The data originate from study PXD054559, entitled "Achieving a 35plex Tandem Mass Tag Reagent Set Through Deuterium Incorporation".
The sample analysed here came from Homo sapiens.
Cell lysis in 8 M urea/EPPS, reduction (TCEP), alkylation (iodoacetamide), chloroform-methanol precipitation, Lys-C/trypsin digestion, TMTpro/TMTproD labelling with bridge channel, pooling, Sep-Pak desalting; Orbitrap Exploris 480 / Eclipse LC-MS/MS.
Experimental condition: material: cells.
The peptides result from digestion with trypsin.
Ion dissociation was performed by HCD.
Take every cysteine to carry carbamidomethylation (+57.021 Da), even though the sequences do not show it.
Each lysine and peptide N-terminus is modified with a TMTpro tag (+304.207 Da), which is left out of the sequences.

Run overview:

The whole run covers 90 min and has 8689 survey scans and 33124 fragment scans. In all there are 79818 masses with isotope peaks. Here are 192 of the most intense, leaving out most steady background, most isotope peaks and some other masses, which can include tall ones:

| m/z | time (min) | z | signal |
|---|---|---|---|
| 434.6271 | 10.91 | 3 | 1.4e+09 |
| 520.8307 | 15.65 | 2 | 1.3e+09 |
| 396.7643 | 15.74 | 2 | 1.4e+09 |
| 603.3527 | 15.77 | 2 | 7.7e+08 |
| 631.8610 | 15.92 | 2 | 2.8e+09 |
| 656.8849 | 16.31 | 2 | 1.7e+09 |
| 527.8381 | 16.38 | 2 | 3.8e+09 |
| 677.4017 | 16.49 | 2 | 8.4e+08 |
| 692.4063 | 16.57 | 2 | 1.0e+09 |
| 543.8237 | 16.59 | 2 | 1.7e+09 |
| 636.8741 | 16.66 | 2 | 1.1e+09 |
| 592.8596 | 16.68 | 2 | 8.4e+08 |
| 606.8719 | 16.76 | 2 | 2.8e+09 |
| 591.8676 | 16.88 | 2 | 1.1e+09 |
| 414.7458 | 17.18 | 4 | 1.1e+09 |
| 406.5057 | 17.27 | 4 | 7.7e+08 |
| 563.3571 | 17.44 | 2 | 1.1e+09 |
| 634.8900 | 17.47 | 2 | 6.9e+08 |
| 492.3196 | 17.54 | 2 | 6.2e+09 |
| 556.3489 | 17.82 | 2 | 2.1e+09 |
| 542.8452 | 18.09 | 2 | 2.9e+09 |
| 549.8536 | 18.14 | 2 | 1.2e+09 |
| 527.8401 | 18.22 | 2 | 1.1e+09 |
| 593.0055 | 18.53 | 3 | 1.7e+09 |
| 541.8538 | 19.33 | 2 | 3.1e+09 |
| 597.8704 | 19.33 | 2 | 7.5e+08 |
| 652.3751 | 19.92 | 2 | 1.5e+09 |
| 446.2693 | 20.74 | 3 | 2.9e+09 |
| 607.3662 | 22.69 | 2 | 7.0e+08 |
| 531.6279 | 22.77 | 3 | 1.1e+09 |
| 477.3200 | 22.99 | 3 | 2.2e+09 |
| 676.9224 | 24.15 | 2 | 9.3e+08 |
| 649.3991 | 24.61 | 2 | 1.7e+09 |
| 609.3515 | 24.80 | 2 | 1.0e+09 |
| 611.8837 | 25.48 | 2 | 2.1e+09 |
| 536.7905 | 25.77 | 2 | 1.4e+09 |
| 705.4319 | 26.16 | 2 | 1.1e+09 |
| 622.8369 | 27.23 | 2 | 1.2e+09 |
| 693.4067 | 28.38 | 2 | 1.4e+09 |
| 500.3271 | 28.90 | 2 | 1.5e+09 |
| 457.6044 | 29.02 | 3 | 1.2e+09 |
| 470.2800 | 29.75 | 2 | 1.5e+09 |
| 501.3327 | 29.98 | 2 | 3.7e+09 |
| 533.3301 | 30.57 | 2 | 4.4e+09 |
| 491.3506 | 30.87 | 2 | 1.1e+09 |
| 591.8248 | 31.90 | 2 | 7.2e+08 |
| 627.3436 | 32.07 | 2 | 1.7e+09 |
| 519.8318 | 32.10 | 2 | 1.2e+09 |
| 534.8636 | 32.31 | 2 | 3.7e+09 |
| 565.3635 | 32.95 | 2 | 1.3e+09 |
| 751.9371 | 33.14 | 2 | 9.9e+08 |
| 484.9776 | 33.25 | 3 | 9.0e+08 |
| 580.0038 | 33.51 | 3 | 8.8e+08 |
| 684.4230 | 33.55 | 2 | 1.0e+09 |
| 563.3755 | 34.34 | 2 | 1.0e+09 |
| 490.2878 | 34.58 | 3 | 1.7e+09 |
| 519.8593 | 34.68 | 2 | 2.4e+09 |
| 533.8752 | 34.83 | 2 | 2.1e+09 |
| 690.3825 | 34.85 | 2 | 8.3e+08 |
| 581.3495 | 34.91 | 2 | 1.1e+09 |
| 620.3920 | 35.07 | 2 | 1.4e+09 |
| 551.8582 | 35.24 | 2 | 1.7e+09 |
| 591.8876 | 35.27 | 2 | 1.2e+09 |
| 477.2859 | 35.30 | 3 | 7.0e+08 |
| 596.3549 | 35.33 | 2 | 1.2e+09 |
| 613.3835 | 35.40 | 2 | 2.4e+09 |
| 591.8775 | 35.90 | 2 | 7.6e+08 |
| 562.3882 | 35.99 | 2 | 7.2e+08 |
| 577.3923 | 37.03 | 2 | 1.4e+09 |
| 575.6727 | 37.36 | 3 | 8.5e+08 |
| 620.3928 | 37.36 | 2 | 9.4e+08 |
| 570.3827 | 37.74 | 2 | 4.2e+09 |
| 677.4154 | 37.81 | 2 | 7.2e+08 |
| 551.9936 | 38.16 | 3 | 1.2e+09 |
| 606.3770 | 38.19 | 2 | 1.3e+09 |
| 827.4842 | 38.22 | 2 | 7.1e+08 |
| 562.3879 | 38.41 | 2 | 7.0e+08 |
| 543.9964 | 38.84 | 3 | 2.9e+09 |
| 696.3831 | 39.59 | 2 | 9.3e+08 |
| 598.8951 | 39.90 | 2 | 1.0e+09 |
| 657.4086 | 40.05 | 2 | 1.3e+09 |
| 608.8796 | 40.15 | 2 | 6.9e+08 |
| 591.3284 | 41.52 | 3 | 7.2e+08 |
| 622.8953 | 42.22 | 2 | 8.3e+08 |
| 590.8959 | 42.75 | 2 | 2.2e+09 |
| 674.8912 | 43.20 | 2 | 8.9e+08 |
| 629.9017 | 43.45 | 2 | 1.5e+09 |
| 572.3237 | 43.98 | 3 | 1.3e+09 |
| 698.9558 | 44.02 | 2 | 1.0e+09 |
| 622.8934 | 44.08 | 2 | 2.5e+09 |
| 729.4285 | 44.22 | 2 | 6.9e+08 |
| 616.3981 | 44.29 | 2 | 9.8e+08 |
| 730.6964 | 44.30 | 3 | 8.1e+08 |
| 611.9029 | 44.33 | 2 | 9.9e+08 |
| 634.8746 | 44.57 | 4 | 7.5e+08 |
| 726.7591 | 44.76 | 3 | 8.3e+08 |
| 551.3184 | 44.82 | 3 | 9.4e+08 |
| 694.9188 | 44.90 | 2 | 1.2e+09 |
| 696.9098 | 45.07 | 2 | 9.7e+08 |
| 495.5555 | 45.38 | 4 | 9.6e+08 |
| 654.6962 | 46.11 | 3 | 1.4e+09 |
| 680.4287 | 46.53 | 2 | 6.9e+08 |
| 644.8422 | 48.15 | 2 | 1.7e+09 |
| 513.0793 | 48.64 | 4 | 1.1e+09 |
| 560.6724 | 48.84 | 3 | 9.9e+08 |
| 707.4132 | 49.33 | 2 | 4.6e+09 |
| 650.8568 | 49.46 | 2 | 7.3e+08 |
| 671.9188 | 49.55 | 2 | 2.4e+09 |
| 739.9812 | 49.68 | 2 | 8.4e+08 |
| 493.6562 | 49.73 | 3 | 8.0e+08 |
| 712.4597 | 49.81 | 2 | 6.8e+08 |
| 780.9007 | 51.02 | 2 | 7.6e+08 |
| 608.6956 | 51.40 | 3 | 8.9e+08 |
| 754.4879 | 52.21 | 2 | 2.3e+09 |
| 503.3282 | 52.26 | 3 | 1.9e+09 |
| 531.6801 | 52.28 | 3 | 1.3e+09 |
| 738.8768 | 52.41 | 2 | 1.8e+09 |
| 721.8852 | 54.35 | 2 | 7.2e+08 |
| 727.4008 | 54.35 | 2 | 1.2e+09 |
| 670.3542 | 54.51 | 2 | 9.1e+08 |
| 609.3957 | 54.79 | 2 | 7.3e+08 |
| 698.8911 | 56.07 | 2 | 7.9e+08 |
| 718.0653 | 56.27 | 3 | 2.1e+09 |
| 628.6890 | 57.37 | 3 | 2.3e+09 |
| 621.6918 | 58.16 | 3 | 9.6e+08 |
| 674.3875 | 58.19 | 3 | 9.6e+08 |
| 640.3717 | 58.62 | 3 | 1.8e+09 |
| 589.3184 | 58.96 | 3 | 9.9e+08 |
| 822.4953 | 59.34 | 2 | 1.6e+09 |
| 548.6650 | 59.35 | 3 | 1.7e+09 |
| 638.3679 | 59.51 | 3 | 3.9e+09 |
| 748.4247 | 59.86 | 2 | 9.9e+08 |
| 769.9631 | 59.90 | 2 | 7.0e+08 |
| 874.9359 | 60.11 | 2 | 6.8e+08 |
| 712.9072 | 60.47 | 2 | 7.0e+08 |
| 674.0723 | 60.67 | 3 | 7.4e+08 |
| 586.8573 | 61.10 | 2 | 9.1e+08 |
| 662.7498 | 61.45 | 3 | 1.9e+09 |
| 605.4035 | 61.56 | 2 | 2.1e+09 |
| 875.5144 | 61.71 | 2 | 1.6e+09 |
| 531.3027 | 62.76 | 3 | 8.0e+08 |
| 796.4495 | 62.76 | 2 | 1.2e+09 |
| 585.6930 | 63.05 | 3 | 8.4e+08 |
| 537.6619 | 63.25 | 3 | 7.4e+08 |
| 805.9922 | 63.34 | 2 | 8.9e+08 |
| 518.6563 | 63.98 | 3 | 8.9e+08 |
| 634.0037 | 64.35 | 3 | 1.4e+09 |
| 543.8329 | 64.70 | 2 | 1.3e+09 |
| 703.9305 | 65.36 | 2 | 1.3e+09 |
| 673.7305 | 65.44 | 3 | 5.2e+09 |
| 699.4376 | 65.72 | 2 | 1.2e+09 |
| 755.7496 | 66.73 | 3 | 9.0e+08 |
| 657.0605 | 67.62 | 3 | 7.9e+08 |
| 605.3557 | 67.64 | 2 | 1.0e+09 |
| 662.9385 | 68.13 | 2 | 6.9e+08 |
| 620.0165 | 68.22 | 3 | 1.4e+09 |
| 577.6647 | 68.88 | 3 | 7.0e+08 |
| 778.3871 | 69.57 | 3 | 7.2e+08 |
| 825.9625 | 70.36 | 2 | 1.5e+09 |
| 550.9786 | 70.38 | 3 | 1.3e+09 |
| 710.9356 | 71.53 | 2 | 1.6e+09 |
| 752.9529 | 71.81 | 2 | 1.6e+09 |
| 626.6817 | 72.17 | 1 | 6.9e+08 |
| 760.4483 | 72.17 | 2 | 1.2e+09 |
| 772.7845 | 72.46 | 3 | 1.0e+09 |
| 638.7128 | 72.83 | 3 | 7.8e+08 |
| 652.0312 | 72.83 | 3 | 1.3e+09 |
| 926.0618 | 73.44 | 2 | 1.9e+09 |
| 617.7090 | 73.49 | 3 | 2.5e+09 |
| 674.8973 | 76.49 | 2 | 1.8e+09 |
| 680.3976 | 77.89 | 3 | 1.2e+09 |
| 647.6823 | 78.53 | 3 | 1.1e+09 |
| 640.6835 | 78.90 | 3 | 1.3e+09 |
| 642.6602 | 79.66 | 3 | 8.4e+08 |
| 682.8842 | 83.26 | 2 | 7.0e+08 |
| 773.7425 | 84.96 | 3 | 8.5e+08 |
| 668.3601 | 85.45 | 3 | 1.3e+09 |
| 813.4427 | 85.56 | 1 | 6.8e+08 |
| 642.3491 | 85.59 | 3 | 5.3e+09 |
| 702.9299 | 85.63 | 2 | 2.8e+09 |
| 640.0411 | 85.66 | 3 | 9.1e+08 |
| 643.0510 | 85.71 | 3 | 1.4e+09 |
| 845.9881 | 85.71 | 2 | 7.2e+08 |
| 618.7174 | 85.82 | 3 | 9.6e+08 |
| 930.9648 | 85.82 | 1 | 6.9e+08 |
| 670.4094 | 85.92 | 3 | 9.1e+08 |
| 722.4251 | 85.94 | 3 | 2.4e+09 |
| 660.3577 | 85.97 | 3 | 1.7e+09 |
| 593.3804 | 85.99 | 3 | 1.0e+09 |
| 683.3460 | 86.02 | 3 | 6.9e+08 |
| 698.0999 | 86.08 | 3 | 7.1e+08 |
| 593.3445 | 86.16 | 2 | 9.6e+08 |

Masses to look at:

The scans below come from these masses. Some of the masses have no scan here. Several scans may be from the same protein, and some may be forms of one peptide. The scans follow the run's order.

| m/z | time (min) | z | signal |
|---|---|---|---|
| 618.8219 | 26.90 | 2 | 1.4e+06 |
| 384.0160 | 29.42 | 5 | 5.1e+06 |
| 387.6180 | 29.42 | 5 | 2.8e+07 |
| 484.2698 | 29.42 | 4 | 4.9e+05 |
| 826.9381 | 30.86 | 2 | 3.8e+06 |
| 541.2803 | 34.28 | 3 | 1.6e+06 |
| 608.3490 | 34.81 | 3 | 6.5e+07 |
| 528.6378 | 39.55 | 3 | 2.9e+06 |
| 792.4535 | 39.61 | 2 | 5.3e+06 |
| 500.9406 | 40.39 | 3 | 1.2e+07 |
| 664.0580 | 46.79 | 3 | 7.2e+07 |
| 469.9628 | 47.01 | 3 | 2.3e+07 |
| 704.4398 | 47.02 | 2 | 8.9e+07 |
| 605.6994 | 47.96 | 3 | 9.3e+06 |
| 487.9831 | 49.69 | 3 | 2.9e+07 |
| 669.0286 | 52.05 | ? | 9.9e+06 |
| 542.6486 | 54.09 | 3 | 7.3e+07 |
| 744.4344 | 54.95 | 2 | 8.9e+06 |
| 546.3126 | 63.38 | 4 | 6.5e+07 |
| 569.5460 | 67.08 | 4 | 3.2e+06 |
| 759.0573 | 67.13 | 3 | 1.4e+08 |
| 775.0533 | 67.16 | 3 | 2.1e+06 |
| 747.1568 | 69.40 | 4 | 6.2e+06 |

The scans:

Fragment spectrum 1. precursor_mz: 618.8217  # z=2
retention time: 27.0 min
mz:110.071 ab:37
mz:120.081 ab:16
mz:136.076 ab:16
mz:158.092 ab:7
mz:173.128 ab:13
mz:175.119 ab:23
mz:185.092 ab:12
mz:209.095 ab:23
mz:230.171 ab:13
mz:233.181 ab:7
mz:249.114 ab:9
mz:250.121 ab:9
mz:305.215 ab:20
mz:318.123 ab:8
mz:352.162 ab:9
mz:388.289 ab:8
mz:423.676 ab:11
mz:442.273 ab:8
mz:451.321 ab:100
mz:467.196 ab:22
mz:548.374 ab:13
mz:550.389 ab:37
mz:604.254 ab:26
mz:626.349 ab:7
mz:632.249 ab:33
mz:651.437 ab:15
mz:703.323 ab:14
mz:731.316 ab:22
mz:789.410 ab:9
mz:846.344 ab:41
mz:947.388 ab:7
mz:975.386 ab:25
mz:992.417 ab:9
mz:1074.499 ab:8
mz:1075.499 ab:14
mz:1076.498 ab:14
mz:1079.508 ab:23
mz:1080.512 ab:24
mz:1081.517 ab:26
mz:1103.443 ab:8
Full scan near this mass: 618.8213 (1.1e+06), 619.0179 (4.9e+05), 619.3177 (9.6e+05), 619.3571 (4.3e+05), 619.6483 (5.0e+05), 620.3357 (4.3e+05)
Annotation: 175.12 [y1 +R], 626.35 [b3 +YTG], 789.41 [b4 +Y], 158.09 [y1-NH3], 318.12 [y2-NH3], 136.08 [immonium Y], 305.22 [whole tag]
What it could be:
1. YTGYLCR	0.65

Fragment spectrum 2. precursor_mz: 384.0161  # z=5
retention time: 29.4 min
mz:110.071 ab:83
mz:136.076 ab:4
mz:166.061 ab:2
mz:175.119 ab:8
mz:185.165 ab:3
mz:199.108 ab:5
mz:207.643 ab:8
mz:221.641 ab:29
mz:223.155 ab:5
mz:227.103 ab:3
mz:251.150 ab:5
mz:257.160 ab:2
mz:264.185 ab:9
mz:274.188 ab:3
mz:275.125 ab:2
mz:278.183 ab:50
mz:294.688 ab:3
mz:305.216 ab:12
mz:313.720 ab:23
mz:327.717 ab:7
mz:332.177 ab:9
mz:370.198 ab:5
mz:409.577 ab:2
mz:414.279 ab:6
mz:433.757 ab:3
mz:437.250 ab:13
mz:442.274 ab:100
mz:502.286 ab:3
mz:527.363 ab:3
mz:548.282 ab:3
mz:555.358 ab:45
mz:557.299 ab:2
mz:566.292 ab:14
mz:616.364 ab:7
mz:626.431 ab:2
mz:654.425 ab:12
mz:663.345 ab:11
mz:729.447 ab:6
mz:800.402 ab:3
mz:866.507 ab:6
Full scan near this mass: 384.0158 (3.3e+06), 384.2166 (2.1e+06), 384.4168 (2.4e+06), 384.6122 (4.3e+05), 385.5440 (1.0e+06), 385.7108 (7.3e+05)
Annotation: 175.12 [y1 +R], 274.19 [y2 +V], 437.25 [y3 +Y], 566.29 [y4 +E], 663.35 [y5 +P], 332.18 [y5²⁺], 800.40 [y6 +H], 616.36 [b3 +LS[-18.0106]E], 729.45 [b4 +I], 866.51 [b5 +H], 433.76 [b5²⁺], 502.29 [b6²⁺ +H], 257.16 [y2-NH3], 548.28 [y4-H2O], 110.07 [immonium H], 136.08 [immonium Y], 305.22 [whole tag]
What it could be:
1. LS[-18.0106]EIHHLHPEYVR	0.55
2. LSE[-18.0106]IHHLHPEYVR	0.35
These differ only in where the modification sits.

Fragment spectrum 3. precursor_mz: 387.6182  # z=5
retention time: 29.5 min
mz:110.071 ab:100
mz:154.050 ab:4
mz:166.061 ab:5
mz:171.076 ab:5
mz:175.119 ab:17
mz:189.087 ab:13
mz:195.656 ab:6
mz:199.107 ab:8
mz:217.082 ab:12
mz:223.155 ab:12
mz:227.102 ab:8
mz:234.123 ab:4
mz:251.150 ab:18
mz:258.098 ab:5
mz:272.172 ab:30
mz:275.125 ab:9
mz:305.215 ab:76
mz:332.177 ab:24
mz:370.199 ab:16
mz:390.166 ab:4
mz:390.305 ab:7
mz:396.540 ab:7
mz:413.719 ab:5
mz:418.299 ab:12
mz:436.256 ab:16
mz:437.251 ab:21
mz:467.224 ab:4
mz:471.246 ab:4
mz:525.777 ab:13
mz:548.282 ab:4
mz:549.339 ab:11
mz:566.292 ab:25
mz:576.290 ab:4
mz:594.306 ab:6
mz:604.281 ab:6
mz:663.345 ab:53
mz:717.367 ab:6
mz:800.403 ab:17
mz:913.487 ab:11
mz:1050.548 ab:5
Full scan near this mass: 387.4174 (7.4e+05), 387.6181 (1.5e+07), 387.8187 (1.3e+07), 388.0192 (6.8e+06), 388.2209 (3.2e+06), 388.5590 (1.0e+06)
Annotation: 175.12 [y1 +R], 437.25 [y3 +YV], 566.29 [y4 +E], 663.35 [y5 +P], 332.18 [y5²⁺], 800.40 [y6 +H], 913.49 [y7 +L], 1050.55 [y8 +H], 525.78 [y8²⁺], 594.31 [y9²⁺ +H], 396.54 [y9³⁺], 418.30 [b1 +L], 548.28 [y4-H2O], 390.31 [a1], 189.09 [int SE-CO], 199.11 [int PE-CO], 217.08 [int SE], 223.16 [int IH-CO], 227.10 [int PE], 251.15 [int IH], 275.13 [int HH], 390.17 [int PEY], 467.22 [int SEIH], 110.07 [immonium H], 305.22 [whole tag]
What it could be:
1. LSEIHHLHPEYVR	0.99

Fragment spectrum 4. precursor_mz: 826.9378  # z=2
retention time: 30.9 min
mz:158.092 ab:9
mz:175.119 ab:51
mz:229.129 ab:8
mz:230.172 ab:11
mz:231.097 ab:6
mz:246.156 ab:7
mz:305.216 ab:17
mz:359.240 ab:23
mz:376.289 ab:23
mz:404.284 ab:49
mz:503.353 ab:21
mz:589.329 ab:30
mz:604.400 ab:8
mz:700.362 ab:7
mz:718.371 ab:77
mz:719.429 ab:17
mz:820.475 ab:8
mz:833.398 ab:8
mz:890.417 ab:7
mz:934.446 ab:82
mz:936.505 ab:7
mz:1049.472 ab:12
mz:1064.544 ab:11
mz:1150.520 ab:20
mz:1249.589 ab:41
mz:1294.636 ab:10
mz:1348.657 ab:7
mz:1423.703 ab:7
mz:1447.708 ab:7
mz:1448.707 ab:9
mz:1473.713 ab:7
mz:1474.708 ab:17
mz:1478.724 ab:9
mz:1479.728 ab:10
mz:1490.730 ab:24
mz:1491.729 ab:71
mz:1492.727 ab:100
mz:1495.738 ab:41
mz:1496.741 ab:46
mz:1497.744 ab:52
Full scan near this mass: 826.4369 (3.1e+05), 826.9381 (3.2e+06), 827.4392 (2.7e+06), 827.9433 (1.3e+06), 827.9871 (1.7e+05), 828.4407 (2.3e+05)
Annotation: 175.12 [y1 +R], 246.16 [y2 +A], 359.24 [y3 +L], 589.33 [y5 +TE], 718.37 [y6 +E], 833.40 [y7 +D], 934.45 [y8 +T], 1049.47 [y9 +D], 1150.52 [y10 +T], 1249.59 [y11 +V], 404.28 [b1 +V], 503.35 [b2 +V], 604.40 [b3 +T], 719.43 [b4 +D], 820.48 [b5 +T], 1064.54 [b7 +DE], 1294.64 [b9 +TE], 158.09 [y1-NH3], 229.13 [y2-NH3], 700.36 [y6-H2O], 376.29 [a1], 231.10 [int ET], 305.22 [whole tag]
What it could be:
1. VVTDTDETELAR	0.99

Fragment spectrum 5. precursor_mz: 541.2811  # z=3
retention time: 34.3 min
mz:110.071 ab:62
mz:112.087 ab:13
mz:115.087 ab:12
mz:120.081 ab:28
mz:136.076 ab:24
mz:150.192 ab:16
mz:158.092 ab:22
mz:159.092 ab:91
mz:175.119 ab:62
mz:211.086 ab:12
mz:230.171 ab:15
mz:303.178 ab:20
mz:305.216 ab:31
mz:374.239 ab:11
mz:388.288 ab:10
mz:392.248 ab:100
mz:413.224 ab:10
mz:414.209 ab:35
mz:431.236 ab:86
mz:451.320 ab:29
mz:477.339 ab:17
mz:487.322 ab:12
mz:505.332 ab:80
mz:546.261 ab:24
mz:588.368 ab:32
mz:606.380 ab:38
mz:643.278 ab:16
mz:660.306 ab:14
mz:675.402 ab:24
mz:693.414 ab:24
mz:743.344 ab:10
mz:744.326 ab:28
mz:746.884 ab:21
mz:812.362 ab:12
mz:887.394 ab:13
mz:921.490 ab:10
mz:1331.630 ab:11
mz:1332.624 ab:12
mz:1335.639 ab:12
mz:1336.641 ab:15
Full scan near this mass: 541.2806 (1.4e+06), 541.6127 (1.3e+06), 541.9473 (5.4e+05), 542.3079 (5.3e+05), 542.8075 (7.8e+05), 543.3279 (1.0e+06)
Annotation: 175.12 [y1 +R], 303.18 [y3 +GA], 431.24 [y4 +Q], 546.26 [y5 +D], 660.31 [y6 +N], 743.34 [y7 +T[-18.0106]], 392.25 [b1 +S], 505.33 [b2 +L], 606.38 [b3 +T], 693.41 [b4 +S], 158.09 [y1-NH3], 413.22 [y4-H2O], 414.21 [y4-NH3], 643.28 [y6-NH3], 487.32 [b2-H2O], 588.37 [b3-H2O], 675.40 [b4-H2O], 477.34 [a2], 112.09 [immonium R-NH3], 159.09 [immonium W], 305.22 [whole tag]
What it could be:
1. SLTSWT[-18.0106]NDQGAR	0.80
2. SLTS[-18.0106]WTNDQGAR	0.05
These differ only in where the modification sits.

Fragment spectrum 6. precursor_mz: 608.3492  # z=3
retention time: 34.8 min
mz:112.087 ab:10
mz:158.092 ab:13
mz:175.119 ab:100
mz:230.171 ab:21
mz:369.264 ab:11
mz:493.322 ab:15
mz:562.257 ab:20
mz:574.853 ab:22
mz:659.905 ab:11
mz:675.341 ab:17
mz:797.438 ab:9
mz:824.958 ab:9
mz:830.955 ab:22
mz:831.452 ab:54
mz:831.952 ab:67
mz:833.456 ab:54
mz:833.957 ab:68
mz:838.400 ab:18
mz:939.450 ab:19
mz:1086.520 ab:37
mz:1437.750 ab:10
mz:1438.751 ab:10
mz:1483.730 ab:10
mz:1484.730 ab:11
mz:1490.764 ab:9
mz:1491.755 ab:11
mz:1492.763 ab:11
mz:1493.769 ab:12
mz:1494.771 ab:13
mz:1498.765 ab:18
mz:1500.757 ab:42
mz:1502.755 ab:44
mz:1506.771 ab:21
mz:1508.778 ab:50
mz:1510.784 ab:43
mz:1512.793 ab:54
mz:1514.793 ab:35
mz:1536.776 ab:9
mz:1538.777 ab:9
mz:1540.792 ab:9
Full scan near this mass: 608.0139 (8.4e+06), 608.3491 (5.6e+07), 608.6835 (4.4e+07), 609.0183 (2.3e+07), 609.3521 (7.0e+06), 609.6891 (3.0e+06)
Annotation: 175.12 [y1 +R], 562.26 [y5], 675.34 [y6 +L], 838.40 [y7 +Y], 939.45 [y8 +T], 1086.52 [y9 +F], 369.26 [b1²⁺ +K], 493.32 [b3²⁺ +FT], 574.85 [b4²⁺ +Y], 659.91 [b6²⁺ +LG], 824.96 [b9²⁺ +SQD], 158.09 [y1-NH3], 112.09 [immonium R-NH3]
What it could be:
1. KFTYLGSQDR	0.99

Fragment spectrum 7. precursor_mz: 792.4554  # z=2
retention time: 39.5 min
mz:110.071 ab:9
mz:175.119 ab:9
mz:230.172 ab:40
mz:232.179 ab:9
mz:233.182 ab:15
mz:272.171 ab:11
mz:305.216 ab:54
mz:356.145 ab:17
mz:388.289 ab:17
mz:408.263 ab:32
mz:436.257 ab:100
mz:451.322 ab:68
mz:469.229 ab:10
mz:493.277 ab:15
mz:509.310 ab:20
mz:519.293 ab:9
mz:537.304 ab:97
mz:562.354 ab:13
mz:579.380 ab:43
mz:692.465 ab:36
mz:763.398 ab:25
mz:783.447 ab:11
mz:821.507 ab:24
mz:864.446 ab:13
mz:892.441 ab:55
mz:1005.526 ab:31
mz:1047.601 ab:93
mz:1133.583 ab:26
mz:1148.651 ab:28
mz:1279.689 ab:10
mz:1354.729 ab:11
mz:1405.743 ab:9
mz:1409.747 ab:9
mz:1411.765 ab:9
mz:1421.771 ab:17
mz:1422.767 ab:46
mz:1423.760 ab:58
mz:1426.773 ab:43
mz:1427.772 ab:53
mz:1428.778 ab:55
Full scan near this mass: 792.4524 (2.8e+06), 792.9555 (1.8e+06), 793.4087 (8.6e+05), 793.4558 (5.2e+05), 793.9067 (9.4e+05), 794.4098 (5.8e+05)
Annotation: 451.32 [y1 +K], 579.38 [y2 +Q], 692.47 [y3 +L], 821.51 [y4 +E], 1047.60 [y6 +PE], 1148.65 [y7 +T], 436.26 [b1 +M], 537.30 [b2 +T], 763.40 [b4 +PE], 892.44 [b5 +E], 1005.53 [b6 +L], 1133.58 [b7 +Q], 562.35 [y2-NH3], 519.29 [b2-H2O], 408.26 [a1], 509.31 [a2], 864.45 [a5], 783.45 [precursor-H2O²⁺], 356.15 [int PEE], 469.23 [int PEEL], 305.22 [whole tag]
What it could be:
1. MTPEELQK	0.99

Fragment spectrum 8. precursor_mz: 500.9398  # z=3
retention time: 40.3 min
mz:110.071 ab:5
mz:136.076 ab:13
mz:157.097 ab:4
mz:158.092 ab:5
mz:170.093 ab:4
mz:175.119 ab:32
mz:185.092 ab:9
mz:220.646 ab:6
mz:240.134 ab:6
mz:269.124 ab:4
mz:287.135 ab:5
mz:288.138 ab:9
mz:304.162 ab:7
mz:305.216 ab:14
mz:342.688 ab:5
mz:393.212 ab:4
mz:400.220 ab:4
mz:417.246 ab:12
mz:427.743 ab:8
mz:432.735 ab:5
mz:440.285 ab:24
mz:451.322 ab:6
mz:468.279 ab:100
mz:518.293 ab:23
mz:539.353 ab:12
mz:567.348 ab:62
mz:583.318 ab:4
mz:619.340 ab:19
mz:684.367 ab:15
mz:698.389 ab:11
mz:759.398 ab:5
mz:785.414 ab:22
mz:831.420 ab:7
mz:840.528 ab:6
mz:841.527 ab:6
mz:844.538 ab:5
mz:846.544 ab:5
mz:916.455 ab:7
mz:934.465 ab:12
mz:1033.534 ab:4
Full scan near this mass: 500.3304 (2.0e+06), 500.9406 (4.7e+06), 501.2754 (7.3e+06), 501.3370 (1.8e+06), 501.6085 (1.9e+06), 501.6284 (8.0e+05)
Annotation: 175.12 [y1 +R], 304.16 [y2 +E], 417.25 [y3 +L], 518.29 [y4 +T], 619.34 [y5 +T], 934.47 [y8 +MTT[-18.0106]], 1033.53 [y9 +V], 468.28 [b1 +Y], 567.35 [b2 +V], 698.39 [b3 +M], 158.09 [y1-NH3], 287.14 [y2-NH3], 400.22 [y3-NH3], 684.37 [y6-H2O], 342.69 [y6-H2O²⁺], 785.41 [y7-H2O], 393.21 [y7-H2O²⁺], 916.46 [y8-H2O], 440.29 [a1], 539.35 [a2], 157.10 [int TT[-18.0106]-CO], 185.09 [int TT[-18.0106]], 136.08 [immonium Y], 305.22 [whole tag]
What it could be:
1. YVMTT[-18.0106]TTLER	0.60
2. YVMT[-18.0106]TTTLER	0.20
3. YVMTTT[-18.0106]TLER	0.05
These differ only in where the modification sits.

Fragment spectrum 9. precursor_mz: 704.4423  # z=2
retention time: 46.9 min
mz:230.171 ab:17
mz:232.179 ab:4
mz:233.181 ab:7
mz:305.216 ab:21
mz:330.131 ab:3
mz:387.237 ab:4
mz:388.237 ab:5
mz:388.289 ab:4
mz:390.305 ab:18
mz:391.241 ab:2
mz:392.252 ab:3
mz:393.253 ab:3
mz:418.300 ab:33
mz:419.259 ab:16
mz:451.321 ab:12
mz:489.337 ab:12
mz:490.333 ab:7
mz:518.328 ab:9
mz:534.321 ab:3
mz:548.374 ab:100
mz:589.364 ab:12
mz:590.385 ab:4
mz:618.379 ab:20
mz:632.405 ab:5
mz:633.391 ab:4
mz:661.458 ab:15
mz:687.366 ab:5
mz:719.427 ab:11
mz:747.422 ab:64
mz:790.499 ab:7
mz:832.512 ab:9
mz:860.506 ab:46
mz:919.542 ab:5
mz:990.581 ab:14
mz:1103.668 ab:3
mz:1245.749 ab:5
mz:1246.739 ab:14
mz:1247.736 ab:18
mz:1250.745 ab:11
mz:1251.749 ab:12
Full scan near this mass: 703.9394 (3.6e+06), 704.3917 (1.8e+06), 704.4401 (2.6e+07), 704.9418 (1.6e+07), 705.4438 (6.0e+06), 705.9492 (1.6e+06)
Annotation: 451.32 [y1 +K], 548.37 [y2 +P], 661.46 [y3 +L], 790.50 [y4 +E], 919.54 [y5 +E], 990.58 [y6 +A], 418.30 [b1 +I], 489.34 [b2 +A], 618.38 [b3 +E], 747.42 [b4 +E], 860.51 [b5 +L], 387.24 [y4-NH3²⁺], 390.31 [a1], 590.39 [a3], 719.43 [a4], 832.51 [a5], 330.13 [int AEE], 305.22 [whole tag]
What it could be:
1. IAEELPK	0.99

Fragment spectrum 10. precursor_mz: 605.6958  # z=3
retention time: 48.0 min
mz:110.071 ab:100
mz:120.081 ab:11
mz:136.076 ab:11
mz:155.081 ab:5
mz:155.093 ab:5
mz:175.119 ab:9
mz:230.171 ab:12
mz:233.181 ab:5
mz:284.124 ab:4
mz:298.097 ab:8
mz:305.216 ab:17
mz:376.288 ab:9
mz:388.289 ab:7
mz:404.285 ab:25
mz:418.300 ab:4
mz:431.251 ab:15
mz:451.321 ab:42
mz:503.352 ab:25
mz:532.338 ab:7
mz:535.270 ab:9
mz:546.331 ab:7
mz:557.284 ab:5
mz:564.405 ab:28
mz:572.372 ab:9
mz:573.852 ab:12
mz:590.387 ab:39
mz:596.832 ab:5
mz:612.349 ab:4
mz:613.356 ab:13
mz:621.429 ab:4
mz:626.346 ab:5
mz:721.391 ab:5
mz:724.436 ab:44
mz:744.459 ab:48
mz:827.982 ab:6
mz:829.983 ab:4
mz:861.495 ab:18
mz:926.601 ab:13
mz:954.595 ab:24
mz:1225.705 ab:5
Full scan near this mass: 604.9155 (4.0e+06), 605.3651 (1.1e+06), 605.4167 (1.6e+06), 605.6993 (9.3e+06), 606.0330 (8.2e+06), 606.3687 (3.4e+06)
Annotation: 451.32 [y1 +K], 564.41 [y2 +L], 724.44 [y3 +C], 861.50 [y4 +H], 431.25 [y4²⁺], 1225.71 [y8], 613.36 [y8²⁺], 404.29 [b1 +V], 503.35 [b2 +V], 590.39 [b3 +S], 744.46 [b5 +PG], 954.60 [b7 +PL], 546.33 [b8²⁺ +H], 626.35 [b9²⁺ +C], 572.37 [b3-H2O], 376.29 [a1], 926.60 [a7], 155.08 [int PG], 298.10 [int HC], 110.07 [immonium H], 305.22 [whole tag]
What it could be:
1. VVSPGPLHCLK	0.90

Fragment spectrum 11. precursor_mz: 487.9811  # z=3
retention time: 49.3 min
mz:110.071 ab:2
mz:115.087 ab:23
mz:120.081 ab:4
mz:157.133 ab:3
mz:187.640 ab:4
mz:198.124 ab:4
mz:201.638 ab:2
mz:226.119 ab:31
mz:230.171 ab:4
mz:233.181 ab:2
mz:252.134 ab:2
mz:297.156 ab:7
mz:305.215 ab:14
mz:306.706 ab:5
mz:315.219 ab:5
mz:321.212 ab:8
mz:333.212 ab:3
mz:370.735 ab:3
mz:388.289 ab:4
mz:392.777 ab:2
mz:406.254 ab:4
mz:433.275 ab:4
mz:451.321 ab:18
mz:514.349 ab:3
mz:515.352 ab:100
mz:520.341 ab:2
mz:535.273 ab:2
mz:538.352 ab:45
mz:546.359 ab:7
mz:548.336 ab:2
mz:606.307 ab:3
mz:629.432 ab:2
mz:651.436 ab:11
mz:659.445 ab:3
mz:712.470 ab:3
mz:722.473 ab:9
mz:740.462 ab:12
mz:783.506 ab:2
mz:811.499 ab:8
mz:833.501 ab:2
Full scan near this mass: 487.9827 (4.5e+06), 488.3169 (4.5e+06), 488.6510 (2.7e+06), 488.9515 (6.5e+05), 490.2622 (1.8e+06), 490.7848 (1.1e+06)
Annotation: 451.32 [y1 +K], 538.35 [y2 +S], 651.44 [y3 +L], 722.47 [y4 +A], 515.35 [b2 +PL], 740.46 [b4 +PQ], 811.50 [b5 +A], 520.34 [y2-H2O], 833.50 [y5-NH3], 712.47 [a4], 783.51 [a5], 198.12 [int PQ-CO], 226.12 [int PQ], 297.16 [int PQA], 305.22 [whole tag]
What it could be:
1. PLPQALSK	0.99

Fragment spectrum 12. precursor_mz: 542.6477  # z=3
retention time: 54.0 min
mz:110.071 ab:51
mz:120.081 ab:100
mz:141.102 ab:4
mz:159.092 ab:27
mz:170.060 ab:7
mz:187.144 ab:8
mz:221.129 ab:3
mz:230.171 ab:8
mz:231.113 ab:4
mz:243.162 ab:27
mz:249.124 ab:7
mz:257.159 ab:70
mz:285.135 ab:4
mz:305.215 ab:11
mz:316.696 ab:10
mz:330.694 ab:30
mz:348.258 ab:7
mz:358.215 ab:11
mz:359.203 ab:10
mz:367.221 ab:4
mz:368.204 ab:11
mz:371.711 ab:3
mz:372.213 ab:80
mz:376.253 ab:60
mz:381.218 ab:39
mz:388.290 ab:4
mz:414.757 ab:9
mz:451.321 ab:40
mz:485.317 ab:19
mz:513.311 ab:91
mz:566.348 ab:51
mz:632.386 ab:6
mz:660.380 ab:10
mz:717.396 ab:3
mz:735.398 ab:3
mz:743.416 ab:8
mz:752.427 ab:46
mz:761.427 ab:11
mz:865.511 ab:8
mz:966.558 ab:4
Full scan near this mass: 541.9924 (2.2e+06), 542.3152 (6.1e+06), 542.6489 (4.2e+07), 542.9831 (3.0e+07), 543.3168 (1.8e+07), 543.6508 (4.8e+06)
Annotation: 451.32 [y1 +K], 566.35 [y2 +D], 752.43 [y3 +W], 865.51 [y4 +I], 966.56 [y5 +T], 376.25 [b1 +A], 513.31 [b2 +H], 257.16 [b2²⁺], 660.38 [b3 +F], 330.69 [b3²⁺], 761.43 [b4 +T], 381.22 [b4²⁺], 735.40 [y3-NH3], 368.20 [y3-NH3²⁺], 743.42 [b4-H2O], 372.21 [b4-H2O²⁺], 348.26 [a1], 485.32 [a2], 632.39 [a3], 221.13 [int FT-CO], 231.11 [int FT-H2O], 249.12 [int FT], 285.14 [int HF], 110.07 [immonium H], 120.08 [immonium F], 159.09 [immonium W], 305.22 [whole tag]
What it could be:
1. AHFTIWDK	0.99

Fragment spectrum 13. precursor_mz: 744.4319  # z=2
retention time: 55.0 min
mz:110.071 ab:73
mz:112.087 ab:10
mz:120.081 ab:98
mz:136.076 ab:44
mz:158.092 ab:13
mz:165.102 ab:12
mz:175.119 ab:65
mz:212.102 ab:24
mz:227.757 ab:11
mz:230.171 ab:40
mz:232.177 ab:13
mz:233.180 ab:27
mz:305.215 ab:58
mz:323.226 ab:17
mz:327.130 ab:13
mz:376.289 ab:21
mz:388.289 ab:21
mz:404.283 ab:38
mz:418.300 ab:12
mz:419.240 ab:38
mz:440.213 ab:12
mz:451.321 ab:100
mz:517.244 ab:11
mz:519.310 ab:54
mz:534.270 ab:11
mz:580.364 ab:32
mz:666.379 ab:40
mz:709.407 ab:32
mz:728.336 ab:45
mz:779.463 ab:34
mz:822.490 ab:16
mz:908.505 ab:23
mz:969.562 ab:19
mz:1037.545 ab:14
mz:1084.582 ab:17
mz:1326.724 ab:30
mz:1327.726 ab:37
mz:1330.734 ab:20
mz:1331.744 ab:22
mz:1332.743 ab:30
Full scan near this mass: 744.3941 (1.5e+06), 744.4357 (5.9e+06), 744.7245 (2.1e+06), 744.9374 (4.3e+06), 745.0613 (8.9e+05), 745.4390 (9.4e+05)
Annotation: 451.32 [y1 +K], 580.36 [y2 +E], 709.41 [y3 +E], 822.49 [y4 +I], 969.56 [y5 +F], 1084.58 [y6 +D], 404.28 [b1 +V], 519.31 [b2 +D], 666.38 [b3 +F], 779.46 [b4 +I], 908.51 [b5 +E], 1037.55 [b6 +E], 376.29 [a1], 120.08 [immonium F], 305.22 [whole tag]
What it could be:
1. VDFIEEK	0.99

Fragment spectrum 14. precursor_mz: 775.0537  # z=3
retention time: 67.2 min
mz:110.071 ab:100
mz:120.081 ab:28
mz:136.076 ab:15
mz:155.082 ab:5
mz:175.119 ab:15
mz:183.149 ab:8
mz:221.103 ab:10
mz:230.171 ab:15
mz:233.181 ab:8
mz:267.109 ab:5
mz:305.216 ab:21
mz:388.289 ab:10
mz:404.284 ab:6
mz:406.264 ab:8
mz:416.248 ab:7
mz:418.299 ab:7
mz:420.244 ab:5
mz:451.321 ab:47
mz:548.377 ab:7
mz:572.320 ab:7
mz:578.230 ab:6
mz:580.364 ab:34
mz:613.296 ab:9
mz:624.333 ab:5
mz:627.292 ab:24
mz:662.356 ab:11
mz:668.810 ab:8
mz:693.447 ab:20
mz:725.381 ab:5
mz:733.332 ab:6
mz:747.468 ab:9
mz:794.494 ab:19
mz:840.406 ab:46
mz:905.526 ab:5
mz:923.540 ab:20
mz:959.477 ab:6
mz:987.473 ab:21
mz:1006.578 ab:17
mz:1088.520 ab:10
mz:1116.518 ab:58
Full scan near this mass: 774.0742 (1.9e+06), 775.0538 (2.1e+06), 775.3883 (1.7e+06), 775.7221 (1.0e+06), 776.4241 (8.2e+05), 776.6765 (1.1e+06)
Annotation: 451.32 [y1 +K], 580.36 [y2 +E], 693.45 [y3 +I], 794.49 [y4 +T], 923.54 [y5 +E], 406.26 [b1 +T], 624.33 [b2 +W[+31.9898]], 725.38 [b3 +T], 840.41 [b4 +D], 987.47 [b5 +F], 1116.52 [b6 +E], 627.29 [b7²⁺ +H], 905.53 [y5-H2O], 1006.58 [y6-CH4SO], 959.48 [a5], 1088.52 [a6], 267.11 [int EH], 110.07 [immonium H], 120.08 [immonium F], 305.22 [whole tag]
What it could be:
1. TW[+31.9898]TDFEHM[+15.9949]ETIEK	0.90

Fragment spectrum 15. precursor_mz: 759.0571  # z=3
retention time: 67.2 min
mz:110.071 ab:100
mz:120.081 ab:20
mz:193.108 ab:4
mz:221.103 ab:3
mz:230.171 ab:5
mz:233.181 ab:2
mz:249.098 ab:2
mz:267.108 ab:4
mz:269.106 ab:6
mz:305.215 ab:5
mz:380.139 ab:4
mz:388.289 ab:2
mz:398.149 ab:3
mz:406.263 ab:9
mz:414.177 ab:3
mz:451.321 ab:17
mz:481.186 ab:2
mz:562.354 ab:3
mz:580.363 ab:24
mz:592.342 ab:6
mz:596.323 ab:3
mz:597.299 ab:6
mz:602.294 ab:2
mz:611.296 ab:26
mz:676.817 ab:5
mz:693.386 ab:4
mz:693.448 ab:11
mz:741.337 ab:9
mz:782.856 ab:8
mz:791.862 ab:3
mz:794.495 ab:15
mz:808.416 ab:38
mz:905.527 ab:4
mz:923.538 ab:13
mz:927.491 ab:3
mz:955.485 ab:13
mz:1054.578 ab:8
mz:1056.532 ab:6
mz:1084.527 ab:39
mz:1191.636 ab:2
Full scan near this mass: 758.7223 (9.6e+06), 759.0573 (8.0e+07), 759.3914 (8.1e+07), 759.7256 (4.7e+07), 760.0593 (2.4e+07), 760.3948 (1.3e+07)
Compared with scan 14, this peptide measures about 47.99 Da lighter. The peaks in common include scan 14's b1, y1, y2, y3, y4 and y5.
Annotation: 451.32 [y1 +K], 580.36 [y2 +E], 693.45 [y3 +I], 794.50 [y4 +T], 923.54 [y5 +E], 1054.58 [y6 +M], 1191.64 [y7 +H], 596.32 [y7²⁺], 406.26 [b1 +T], 592.34 [b2 +W], 693.39 [b3 +T], 808.42 [b4 +D], 955.49 [b5 +F], 1084.53 [b6 +E], 611.30 [b7²⁺ +H], 676.82 [b8²⁺ +M], 741.34 [b9²⁺ +E], 791.86 [b10²⁺ +T], 562.35 [y2-H2O], 905.53 [y5-H2O], 602.29 [b7-H2O²⁺], 782.86 [b10-H2O²⁺], 927.49 [a5], 1056.53 [a6], 249.10 [int EH-H2O], 267.11 [int EH], 269.11 [int HM], 380.14 [int EHM-H2O], 398.15 [int EHM], 414.18 [int FEH], 110.07 [immonium H], 120.08 [immonium F], 305.22 [whole tag]
What it could be:
1. TWTDFEHMETIEK	0.99

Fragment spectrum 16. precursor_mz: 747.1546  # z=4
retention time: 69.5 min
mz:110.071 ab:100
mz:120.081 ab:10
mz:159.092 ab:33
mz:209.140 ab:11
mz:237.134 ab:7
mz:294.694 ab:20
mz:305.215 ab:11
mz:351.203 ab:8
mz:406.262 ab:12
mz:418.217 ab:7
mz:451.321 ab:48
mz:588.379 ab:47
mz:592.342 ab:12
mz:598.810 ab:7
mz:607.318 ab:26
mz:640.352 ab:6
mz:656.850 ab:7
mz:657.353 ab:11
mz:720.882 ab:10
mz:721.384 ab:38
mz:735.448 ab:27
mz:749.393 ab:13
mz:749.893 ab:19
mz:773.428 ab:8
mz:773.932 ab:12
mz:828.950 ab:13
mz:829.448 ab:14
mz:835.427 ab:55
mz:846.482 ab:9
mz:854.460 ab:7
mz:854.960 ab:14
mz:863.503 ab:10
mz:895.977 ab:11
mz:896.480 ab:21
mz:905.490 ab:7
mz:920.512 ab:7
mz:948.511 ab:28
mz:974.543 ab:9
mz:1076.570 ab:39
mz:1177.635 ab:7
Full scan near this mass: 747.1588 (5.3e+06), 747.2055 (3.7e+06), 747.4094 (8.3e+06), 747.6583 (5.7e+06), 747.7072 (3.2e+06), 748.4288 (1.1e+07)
Annotation: 451.32 [y1 +K], 588.38 [y2 +H], 294.69 [y2²⁺], 735.45 [y3 +F], 863.50 [y4 +Q], 1177.64 [y6 +WQ], 773.43 [y10²⁺], 406.26 [b1 +T], 592.34 [b2 +W], 721.38 [b3 +E], 835.43 [b4 +N], 948.51 [b5 +I], 1076.57 [b6 +Q], 607.32 [b7²⁺ +H], 656.85 [b8²⁺ +V], 720.88 [b9²⁺ +Q], 749.39 [b10²⁺ +G], 854.46 [b12²⁺ +PL], 846.48 [y4-NH3], 974.54 [y5-NH3], 828.95 [y11-NH3²⁺], 598.81 [b7-NH3²⁺], 895.98 [b13-H2O²⁺], 896.48 [b13-NH3²⁺], 920.51 [a5], 209.14 [int HV-CO], 237.13 [int HV], 110.07 [immonium H], 120.08 [immonium F], 159.09 [immonium W], 305.22 [whole tag], 657.35 [b8²⁺ isotope], 749.89 [b10²⁺ isotope], 773.93 [y10²⁺ isotope], 829.45 [y11-NH3²⁺ isotope], 854.96 [b12²⁺ isotope]
What it could be:
1. TWENIQHVQGPLTWQQFHK	0.99

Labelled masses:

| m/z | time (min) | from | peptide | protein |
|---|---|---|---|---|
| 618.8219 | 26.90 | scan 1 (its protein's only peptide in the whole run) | YTGYLCR (uncertain) | PAXIP1, if the peptide is right (rests on one peptide) |
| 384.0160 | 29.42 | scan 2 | LS[-18.0106]EIHHLHPEYVR (site uncertain) | ZC3HAV1 |
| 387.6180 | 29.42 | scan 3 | LSEIHHLHPEYVR | ZC3HAV1 |
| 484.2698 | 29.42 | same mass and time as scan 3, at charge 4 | LSEIHHLHPEYVR | ZC3HAV1 |
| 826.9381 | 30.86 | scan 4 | VVTDTDETELAR | EIF2S1 |
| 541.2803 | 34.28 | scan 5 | SLTSWT[-18.0106]NDQGAR (site uncertain) | ZC3HAV1 |
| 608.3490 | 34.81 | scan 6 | KFTYLGSQDR | ZC3HAV1 |
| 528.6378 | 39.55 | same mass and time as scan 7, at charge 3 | MTPEELQK | SNRPD2 |
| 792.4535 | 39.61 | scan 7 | MTPEELQK | SNRPD2 |
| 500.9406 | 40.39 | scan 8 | YVMTT[-18.0106]TTLER (site uncertain) | EIF2S1 |
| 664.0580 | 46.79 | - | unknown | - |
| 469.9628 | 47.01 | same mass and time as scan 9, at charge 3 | IAEELPK | EXOSC10 |
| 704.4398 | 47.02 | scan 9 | IAEELPK | EXOSC10 |
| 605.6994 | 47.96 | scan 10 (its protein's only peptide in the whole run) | VVSPGPLHCLK | SLC25A36 (rests on one peptide) |
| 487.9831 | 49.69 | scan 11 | PLPQALSK | EXOSC10 |
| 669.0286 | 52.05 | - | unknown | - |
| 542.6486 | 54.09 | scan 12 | AHFTIWDK | MRPL39 |
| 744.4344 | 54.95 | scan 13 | VDFIEEK | MRPL39 |
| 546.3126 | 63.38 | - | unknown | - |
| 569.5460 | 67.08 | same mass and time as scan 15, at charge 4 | TWTDFEHMETIEK | ZC3HAV1 |
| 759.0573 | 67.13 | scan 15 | TWTDFEHMETIEK | ZC3HAV1 |
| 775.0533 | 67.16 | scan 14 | TW[+31.9898]TDFEHM[+15.9949]ETIEK | ZC3HAV1 |
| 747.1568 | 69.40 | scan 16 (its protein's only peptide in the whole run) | TWENIQHVQGPLTWQQFHK | MED13L (rests on one peptide) |

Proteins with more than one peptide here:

- Scans 2, 3, 5, 6, 14 and 15: 4 peptides of Zinc finger CCCH-type antiviral protein 1 (ZC3HAV1, Q7Z2W4). These scans cover residues 296-305, 361-372, 545-557 and 730-742 of its 902 residues.
- Scans 4 and 8: 2 peptides of Eukaryotic translation initiation factor 2 subunit 1 (EIF2S1, P05198). These scans cover residues 235-244 and 277-288 of its 315 residues.
- Scans 9 and 11: 2 peptides of Exosome complex component 10 (EXOSC10, Q01780). These scans cover residues 211-218 and 540-546 of its 885 residues.
- Scans 12 and 13: 2 peptides of Large ribosomal subunit protein mL39 (MRPL39, Q9NYK5). These scans cover residues 237-243 and 308-315 of its 338 residues.